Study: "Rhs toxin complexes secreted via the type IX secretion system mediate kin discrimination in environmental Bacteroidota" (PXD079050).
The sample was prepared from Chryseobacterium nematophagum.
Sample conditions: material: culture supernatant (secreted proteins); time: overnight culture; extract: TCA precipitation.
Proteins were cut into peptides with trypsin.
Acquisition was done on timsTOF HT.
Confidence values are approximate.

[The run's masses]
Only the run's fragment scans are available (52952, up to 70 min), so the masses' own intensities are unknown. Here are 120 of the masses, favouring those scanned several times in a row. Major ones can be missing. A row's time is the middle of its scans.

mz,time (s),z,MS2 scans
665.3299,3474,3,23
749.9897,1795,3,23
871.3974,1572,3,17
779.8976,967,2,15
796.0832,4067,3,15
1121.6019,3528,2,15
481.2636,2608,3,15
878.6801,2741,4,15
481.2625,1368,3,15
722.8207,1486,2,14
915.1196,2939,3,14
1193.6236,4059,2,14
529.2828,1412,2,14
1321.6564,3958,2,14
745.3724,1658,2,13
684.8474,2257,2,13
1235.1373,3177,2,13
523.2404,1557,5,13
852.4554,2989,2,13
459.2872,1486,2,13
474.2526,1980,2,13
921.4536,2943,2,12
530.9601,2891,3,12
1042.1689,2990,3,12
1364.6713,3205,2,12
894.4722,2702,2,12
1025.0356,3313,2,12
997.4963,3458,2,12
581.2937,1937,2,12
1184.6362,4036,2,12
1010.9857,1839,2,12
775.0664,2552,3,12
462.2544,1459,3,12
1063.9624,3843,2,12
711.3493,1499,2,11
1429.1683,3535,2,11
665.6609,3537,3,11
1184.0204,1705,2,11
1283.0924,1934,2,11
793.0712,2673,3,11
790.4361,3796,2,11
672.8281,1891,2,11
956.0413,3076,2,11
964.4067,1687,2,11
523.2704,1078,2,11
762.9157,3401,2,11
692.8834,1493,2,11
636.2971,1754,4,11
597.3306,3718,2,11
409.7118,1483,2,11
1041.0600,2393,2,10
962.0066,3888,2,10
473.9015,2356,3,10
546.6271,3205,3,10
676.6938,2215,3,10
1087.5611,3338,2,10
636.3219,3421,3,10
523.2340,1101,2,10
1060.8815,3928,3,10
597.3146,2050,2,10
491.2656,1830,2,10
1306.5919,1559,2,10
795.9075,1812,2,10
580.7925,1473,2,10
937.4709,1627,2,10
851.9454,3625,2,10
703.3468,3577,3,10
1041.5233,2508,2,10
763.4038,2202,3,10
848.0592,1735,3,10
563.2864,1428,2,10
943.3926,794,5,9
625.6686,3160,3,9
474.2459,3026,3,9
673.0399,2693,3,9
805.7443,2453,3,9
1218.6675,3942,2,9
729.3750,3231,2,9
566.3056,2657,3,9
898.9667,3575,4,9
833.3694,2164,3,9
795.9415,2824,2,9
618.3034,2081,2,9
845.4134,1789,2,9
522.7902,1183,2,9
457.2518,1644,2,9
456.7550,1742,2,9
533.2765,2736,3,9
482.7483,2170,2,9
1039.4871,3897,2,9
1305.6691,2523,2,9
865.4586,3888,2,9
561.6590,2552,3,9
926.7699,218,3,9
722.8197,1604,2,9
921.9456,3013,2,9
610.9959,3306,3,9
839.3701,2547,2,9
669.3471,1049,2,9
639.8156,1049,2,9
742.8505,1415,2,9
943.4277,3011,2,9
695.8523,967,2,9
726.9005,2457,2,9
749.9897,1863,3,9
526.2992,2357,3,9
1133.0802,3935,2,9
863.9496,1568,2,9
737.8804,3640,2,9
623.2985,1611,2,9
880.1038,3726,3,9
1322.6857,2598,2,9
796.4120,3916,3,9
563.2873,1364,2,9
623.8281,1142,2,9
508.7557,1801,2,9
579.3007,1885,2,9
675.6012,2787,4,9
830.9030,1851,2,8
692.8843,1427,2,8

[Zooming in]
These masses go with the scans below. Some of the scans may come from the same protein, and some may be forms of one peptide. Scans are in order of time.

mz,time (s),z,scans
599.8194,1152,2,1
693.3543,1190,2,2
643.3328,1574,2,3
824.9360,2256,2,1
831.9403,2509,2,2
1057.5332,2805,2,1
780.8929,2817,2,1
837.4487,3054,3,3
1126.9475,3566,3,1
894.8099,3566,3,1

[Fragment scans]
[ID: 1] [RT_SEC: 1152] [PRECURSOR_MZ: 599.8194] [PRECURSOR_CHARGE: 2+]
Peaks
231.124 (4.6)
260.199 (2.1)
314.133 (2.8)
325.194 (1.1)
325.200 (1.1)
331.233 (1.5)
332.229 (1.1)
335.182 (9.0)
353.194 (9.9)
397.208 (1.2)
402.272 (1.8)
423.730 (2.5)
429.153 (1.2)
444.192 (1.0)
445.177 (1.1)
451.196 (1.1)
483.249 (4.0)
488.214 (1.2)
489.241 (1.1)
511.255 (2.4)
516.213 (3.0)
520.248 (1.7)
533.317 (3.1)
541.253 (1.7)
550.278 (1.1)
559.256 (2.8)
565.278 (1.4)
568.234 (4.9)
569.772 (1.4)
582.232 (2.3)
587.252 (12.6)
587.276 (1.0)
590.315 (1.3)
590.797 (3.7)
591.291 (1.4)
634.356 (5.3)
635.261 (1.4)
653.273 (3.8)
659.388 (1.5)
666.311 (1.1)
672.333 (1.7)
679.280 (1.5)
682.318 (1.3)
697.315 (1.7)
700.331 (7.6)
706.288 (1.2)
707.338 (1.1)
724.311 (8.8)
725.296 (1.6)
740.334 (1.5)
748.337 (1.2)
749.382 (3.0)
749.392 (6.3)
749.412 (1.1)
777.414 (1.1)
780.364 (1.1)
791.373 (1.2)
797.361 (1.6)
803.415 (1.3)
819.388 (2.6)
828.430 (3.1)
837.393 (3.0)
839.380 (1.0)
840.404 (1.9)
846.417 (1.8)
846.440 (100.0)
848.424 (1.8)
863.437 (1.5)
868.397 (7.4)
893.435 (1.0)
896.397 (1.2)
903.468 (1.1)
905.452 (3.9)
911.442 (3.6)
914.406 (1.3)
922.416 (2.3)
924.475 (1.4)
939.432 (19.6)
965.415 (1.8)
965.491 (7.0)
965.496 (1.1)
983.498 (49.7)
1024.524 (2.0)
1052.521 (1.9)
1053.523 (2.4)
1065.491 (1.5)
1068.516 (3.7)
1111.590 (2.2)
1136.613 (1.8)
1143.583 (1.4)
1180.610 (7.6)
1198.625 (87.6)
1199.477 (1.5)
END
Peak assignments: 260.199 y2 +IK; 331.233 y3 +A; 402.272 y4 +A; 533.317 y5 +M; 634.356 y6 +T; 749.382 y7 +D; 846.440 y8 +P; 423.730 y8++; 983.498 y9 +H; 1111.590 y10 +K; 353.194 b3 +SKH; 565.278 b5 +PD; 666.311 b6 +T; 797.361 b7 +M; 868.397 b8 +A; 939.432 b9 +A; 1052.521 b10 +I; 828.430 y8-H2O; 965.491 y9-H2O; 483.249 y9-H2O++; 335.182 b3-H2O; 922.416 b9-NH3; 325.200 a3; 840.404 a8; 911.442 a9; 1024.524 a10; 591.291 p-NH3++; 1198.625 p; 314.133 int(PDT); 445.177 int(PDTM); 451.196 int(HPDT); 516.213 int(PDTMA); 587.252 int(PDTMAA); 1053.523 b10 isotope
Candidate: SKHPDTMAAIK (firm)

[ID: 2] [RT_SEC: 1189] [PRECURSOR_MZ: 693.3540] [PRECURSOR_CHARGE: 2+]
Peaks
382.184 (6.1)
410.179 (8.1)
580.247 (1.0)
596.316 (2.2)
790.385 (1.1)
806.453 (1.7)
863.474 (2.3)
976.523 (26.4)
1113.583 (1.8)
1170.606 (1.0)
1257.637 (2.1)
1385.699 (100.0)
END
Peak assignments: no ion series assigned
Candidate: no reliable match

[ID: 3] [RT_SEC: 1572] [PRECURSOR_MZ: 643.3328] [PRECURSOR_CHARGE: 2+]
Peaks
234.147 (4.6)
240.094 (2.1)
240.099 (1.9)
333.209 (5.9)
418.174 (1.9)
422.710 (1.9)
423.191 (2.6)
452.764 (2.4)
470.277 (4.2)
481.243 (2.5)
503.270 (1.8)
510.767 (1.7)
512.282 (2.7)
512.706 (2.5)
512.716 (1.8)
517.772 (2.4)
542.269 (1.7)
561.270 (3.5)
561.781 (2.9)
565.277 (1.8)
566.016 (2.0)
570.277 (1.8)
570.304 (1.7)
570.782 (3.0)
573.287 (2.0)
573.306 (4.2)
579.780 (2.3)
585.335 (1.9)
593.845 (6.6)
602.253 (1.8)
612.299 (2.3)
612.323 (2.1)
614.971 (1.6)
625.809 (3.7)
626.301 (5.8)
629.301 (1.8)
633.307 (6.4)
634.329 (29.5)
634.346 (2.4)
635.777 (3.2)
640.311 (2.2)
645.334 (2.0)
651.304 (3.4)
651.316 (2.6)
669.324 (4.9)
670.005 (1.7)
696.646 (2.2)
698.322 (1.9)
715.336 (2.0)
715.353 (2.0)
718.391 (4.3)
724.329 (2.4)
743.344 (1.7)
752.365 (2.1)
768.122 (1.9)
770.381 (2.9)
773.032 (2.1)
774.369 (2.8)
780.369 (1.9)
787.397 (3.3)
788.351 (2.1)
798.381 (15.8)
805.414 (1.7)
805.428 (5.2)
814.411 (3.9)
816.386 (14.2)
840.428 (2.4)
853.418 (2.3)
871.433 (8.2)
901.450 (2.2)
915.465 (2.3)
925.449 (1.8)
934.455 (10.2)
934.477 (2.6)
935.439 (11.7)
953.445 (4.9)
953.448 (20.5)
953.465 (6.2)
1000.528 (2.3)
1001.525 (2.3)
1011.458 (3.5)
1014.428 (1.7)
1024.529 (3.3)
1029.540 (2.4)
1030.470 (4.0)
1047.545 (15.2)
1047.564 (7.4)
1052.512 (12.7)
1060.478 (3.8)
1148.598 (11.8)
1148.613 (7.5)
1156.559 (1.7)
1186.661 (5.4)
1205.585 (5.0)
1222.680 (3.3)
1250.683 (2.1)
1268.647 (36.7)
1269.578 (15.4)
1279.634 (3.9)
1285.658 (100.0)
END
Peak assignments: no ion series assigned
Candidate: none found

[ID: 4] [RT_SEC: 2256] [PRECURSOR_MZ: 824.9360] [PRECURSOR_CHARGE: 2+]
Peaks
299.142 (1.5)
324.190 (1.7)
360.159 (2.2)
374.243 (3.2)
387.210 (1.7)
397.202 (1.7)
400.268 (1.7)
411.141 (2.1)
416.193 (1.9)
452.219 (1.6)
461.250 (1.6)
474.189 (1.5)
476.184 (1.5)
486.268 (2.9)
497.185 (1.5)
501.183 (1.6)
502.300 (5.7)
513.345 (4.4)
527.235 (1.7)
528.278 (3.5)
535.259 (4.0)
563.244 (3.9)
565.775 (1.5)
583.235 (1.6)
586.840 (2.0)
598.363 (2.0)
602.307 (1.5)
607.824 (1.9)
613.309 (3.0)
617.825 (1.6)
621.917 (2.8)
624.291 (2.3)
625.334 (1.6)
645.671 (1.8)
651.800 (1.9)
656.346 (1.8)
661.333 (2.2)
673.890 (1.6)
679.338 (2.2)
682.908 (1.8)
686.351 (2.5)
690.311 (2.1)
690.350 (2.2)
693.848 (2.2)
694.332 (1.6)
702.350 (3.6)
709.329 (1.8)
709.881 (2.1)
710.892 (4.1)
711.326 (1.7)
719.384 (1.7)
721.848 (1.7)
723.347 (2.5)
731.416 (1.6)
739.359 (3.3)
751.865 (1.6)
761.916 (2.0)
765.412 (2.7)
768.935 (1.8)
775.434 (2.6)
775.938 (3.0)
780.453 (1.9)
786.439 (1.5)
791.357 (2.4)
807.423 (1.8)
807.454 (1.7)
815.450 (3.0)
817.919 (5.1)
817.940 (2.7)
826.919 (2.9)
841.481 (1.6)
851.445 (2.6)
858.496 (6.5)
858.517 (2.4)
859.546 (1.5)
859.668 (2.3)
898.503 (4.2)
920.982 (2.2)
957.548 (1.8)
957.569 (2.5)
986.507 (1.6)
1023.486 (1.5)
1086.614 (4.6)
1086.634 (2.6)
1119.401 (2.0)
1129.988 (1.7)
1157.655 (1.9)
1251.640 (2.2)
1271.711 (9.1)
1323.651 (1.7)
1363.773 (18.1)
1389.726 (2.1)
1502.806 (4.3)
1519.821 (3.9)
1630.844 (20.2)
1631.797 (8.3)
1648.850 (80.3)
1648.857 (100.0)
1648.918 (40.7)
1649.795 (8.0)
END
Peak assignments: 374.243 y3 +LNK; 502.300 y4 +Q; 858.496 y7 +LKD; 957.569 y8 +V; 1086.614 y9 +E; 1157.655 y10 +A; 1271.711 y11 +N; 709.881 y12++ +F; 1519.821 y13 +T; 563.244 b5; 791.357 b7 +EV; 751.865 b13++; 841.481 y7-NH3; 1502.806 y13-NH3; 360.159 b3-H2O; 474.189 b4-H2O; 565.775 b10-NH3++; 686.351 b12-NH3++; 1648.850 p
Candidate: ETFNAEVLKDQLNK (good)

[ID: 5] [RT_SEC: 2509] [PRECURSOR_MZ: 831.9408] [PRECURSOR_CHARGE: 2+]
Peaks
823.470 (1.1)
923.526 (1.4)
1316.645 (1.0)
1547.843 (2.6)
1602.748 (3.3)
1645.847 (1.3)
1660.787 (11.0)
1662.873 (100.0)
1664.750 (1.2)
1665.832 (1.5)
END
Peak assignments: 1547.843 y14; 923.526 b9; 1316.645 b12 +YDD; 1662.873 p
Candidate: DTGRPALIVYDDLSK (tentative)

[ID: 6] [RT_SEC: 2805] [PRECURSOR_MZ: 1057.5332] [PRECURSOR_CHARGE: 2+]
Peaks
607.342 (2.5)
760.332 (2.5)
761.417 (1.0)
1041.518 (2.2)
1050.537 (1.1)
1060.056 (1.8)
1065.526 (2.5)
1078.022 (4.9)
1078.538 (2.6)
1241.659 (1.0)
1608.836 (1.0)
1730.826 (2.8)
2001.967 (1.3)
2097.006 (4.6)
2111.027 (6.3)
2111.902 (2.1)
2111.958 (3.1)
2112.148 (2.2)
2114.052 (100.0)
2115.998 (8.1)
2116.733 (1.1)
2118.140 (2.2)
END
Peak assignments: 607.342 y5; 1041.518 y9; 1241.659 y11 +SI; 760.332 b7; 2114.052 p
Candidate: MDDKGNVISITGFEPVYTK (tentative)

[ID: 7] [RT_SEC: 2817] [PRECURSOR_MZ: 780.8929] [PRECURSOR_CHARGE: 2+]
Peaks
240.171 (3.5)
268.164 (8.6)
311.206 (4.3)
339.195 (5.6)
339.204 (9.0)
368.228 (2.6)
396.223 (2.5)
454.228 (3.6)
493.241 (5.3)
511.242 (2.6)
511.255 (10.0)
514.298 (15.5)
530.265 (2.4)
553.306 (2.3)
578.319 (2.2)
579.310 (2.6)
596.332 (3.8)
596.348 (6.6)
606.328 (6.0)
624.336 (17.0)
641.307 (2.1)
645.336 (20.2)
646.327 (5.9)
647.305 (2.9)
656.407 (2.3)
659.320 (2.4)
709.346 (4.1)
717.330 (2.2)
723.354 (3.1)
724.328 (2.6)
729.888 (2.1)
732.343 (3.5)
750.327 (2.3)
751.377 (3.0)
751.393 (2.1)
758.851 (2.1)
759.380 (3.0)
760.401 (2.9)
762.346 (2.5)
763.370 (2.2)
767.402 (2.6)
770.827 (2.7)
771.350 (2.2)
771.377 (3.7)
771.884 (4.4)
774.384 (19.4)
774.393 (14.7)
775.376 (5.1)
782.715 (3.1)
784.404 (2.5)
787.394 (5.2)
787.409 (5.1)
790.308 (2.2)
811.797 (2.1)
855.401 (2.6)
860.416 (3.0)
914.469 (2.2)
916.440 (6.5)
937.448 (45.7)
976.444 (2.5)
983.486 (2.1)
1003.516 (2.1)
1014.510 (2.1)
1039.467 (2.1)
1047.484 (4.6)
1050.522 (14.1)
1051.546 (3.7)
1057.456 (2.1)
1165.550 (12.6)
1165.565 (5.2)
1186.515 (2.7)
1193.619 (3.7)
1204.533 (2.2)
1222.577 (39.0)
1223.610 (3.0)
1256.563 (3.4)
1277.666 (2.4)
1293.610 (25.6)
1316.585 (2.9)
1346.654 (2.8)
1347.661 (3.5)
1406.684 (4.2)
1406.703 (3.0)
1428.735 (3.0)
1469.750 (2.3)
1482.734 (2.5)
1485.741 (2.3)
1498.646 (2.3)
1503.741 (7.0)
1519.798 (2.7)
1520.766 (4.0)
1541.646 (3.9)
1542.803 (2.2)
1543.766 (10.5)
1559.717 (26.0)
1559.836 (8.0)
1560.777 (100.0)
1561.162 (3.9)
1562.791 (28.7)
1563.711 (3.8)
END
Peak assignments: 514.298 y4; 645.336 y5 +M; 774.384 y6 +E; 937.448 y7 +Y; 1050.522 y8 +L; 1165.550 y9 +D; 1222.577 y10 +G; 1293.610 y11 +A; 647.305 y11++; 1406.703 y12 +I; 1503.741 y13 +P; 268.164 b3 +GPI; 339.204 b4 +A; 396.223 b5 +G; 511.255 b6 +D; 624.336 b7 +L; 787.394 b8 +Y; 916.440 b9 +E; 1047.484 b10 +M; 1485.741 y13-H2O; 493.241 b6-H2O; 606.328 b7-H2O; 240.171 a3; 311.206 a4; 368.228 a5; 771.884 p-H2O++; 1560.777 p; 454.228 int(PIAGD)
Candidate: GPIAGDLYEMPLER (firm)

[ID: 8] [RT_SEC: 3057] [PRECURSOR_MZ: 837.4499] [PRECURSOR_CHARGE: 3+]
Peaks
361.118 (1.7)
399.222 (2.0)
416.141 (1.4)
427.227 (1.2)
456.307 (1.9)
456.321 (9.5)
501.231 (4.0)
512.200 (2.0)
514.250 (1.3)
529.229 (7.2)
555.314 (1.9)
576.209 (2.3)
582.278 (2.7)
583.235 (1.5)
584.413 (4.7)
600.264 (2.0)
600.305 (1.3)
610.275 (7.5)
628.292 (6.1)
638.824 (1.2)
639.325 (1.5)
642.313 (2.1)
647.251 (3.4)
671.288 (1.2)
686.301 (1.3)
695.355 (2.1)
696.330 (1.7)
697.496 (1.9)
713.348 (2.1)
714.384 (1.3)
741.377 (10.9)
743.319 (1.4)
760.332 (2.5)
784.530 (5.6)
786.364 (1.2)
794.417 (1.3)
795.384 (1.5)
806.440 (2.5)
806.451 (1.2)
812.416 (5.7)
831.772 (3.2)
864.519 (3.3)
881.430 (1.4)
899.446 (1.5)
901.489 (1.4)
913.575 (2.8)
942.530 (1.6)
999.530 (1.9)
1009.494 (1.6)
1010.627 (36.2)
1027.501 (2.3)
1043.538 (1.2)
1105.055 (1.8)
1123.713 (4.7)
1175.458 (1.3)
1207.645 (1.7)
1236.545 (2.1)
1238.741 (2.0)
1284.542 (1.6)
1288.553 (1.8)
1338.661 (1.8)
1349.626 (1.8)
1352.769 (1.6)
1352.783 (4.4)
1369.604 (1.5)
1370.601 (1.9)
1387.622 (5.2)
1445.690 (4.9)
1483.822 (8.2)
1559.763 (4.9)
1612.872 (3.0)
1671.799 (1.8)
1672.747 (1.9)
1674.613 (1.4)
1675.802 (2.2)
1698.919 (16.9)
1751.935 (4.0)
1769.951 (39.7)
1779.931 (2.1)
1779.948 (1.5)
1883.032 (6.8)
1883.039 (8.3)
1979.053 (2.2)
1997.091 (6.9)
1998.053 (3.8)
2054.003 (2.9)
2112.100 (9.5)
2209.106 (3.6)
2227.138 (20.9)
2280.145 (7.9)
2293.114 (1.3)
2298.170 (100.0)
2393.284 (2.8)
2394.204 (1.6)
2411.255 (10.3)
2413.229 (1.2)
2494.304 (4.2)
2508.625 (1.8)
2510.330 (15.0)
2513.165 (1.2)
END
Peak assignments: 456.321 y4; 584.413 y5 +K; 697.496 y6 +L; 784.530 y7 +S; 913.575 y8 +E; 1010.627 y9 +P; 1123.713 y10 +L; 1238.741 y11 +D; 1352.783 y12 +N; 1483.822 y13 +M; 806.440 y14++ +Q; 1698.919 y15 +S; 1769.951 y16 +A; 1883.032 y17 +I; 1997.091 y18 +N; 2112.100 y19 +D; 2227.138 y20 +D; 2298.170 y21 +A; 2411.255 y22 +I; 399.222 b4; 514.250 b5 +D; 628.292 b6 +N; 741.377 b7 +I; 812.416 b8 +A; 899.446 b9 +S; 1027.501 b10 +Q; 1387.622 b13 +MND; 1751.935 y16-H2O; 1979.053 y18-H2O; 2209.106 y20-H2O; 1105.055 y20-H2O++; 2280.145 y21-H2O; 2394.204 y22-NH3; 610.275 b6-H2O; 794.417 b8-H2O; 795.384 b8-NH3; 881.430 b9-H2O; 1009.494 b10-H2O; 1369.604 b13-H2O; 1370.601 b13-NH3; 831.772 p-NH3+++; 2510.330 p; 361.118 int(MND); 416.141 int(ADDN); 555.314 int(PESLK)
Candidate: VIADDNIASQMNDLPESLKPIVK (firm)

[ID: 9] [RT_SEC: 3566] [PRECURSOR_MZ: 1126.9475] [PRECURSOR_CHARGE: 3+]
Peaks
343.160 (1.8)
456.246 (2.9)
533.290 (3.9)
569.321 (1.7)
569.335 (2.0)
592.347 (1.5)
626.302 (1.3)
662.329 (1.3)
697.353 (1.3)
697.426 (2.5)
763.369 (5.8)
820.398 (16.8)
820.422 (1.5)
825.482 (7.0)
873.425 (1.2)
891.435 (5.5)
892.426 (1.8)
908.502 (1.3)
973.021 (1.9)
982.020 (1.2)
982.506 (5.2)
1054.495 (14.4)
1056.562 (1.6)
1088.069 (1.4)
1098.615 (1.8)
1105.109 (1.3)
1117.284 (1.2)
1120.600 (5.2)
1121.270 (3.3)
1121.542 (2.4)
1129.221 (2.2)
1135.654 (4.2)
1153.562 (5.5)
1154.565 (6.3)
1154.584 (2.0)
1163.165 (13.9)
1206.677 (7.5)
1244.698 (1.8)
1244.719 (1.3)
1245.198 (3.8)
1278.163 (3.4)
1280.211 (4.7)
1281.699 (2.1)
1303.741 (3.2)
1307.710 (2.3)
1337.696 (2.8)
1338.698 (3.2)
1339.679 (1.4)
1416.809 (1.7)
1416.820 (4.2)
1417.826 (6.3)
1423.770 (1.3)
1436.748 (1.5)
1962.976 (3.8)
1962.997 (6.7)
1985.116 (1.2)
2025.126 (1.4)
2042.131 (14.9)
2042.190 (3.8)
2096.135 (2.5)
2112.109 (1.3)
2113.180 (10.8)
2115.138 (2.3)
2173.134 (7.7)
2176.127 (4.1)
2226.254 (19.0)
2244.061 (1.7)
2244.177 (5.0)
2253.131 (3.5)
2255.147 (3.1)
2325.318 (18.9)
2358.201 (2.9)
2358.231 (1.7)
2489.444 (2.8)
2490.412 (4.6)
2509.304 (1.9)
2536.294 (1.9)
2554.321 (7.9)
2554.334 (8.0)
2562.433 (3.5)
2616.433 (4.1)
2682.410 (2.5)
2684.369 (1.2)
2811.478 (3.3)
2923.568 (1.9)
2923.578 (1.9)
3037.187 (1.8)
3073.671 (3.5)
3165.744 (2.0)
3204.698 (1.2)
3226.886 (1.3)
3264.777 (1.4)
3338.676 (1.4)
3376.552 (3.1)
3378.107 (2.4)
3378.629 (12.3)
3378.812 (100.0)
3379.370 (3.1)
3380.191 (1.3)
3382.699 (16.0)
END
Peak assignments: 533.290 y4; 662.329 y5 +E; 763.369 y6 +T; 820.398 y7 +G; 891.435 y8 +A; 1054.495 y9 +Y; 1153.562 y10 +V; 1337.696 y12 +AI; 1436.748 y13 +V; 1962.997 y18; 2173.134 y20 +PL; 2244.177 y21 +A; 2358.201 y22 +N; 2554.334 y24 +PV; 2682.410 y25 +Q; 2923.568 y27 +LK; 3165.744 y29 +EI; 3264.777 y30 +V; 343.160 b3 +NVE; 456.246 b4 +I; 569.335 b5 +L; 697.426 b6 +K; 825.482 b7 +Q; 1135.654 b10 +PVN; 1206.677 b11 +A; 1303.741 b12 +P; 1416.820 b13 +L; 2042.131 b19; 2113.180 b20 +A; 2226.254 b21 +I; 2325.318 b22 +V; 1163.165 b22++; 1244.698 b23++ +Y; 1280.211 b24++ +A; 2616.433 b25 +G; 1423.770 b27++ +TE; 3073.671 b29 +NL; 3204.698 b30 +M; 873.425 y8-H2O; 2536.294 y24-H2O; 2025.126 b19-NH3; 2096.135 b20-NH3; 1105.109 b21-NH3++; 1121.270 p-NH3+++; 3378.812 p; 592.347 int(PVNAPL); 1154.565 y10 isotope; 1245.198 b23++ isotope; 1338.698 y12 isotope; 1417.826 b13 isotope
Candidate: NVEILKQPVNAPLPVDSQVAIVYAGTENLMR (firm)

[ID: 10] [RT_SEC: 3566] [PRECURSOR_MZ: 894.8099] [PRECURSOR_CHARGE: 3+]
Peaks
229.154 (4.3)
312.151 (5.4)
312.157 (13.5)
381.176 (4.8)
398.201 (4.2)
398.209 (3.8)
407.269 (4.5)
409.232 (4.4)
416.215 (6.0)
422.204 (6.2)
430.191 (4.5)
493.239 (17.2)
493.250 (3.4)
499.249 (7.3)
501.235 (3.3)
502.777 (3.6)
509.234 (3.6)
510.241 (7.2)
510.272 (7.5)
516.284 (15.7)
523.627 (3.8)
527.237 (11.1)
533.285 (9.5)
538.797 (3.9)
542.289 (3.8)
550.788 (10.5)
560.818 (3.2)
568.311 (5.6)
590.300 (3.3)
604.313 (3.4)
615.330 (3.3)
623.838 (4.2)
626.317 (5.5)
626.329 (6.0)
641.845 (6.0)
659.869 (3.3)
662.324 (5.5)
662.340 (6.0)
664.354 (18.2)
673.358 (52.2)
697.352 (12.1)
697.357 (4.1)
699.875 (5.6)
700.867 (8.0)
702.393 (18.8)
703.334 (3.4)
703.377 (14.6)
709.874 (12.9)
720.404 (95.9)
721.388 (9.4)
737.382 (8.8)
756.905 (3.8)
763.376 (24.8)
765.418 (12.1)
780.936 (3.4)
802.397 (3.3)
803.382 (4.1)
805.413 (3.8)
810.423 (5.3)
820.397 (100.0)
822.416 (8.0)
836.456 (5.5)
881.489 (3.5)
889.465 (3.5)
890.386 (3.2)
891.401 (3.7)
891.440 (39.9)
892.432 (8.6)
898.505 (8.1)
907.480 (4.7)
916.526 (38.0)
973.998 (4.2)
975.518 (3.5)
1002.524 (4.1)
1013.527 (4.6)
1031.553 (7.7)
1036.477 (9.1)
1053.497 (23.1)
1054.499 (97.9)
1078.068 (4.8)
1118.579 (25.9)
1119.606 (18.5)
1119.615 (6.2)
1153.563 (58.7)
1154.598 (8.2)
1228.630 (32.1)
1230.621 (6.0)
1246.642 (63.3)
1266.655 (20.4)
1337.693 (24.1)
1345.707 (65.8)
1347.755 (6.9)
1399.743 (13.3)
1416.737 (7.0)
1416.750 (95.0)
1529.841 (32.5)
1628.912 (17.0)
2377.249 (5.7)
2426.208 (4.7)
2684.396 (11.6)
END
Against scan 9, this peptide measures about 696.41 Da lighter. Shared peaks include that scan's y4, y5, y6, y7, y8, y9, y10 and y12. Shifted by that mass: scan 9's b11 to 510.272 (b5 here), b13 to 720.404 (b7 here), b19 to 1345.707 (b13 here), b20 to 1416.750 (b14 here), b21 to 1529.841 (b15 here).
Peak assignments: 533.285 y4; 662.324 y5 +E; 763.376 y6 +T; 820.397 y7 +G; 891.440 y8 +A; 1054.499 y9 +Y; 1153.563 y10 +V; 1266.655 y11 +I; 1337.693 y12 +A; 510.272 b5; 720.404 b7 +PL; 916.526 b9 +PV; 1031.553 b10 +D; 1118.579 b11 +S; 1246.642 b12 +Q; 1345.707 b13 +V; 1416.750 b14 +A; 1529.841 b15 +I; 1628.912 b16 +V; 2377.249 b23; 802.397 y7-H2O; 803.382 y7-NH3; 1036.477 y9-H2O; 709.874 y13-H2O++; 1078.068 y20-H2O++; 422.204 b4-NH3; 493.239 b5-NH3; 590.300 b6-NH3; 702.393 b7-H2O; 703.377 b7-NH3; 898.505 b9-H2O; 1013.527 b10-H2O; 1228.630 b12-H2O; 1399.743 b14-NH3; 312.157 int(PVD); 430.191 int(VDSQ); 626.317 int(PVDSQV)
Candidate: QPVNAPLPVDSQVAIVYAGTENLMR (good) or PQVNAPLPVDSQVAIVYAGTENLMR (speculative)
The order of two neighbouring residues is in doubt.

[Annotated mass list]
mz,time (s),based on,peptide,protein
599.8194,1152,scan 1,SKHPDTMAAIK,atpA
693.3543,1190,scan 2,unknown,-
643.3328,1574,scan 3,unknown,-
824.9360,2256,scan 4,ETFNAEVLKDQLNK,Uncharacterized protein (A0A3M7LBR4)
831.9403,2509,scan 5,DTGRPALIVYDDLSK (uncertain),"atpA, if the peptide is right"
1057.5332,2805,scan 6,MDDKGNVISITGFEPVYTK (uncertain),"Uncharacterized protein (A0A3M7LBR4), if the peptide is right"
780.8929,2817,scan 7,GPIAGDLYEMPLER,atpA
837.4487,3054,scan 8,VIADDNIASQMNDLPESLKPIVK,atpA
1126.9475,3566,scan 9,NVEILKQPVNAPLPVDSQVAIVYAGTENLMR,atpA
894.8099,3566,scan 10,QPVNAPLPVDSQVAIVYAGTENLMR,atpA

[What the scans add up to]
- Scans 1, 7, 8, 9 and 10: 5 peptides of ATP synthase subunit alpha (atpA, A0A3M7L6V7). These scans cover residues 120-133, 311-333, 441-471 and 491-501 of its 525 residues. Scan 5 may belong here too.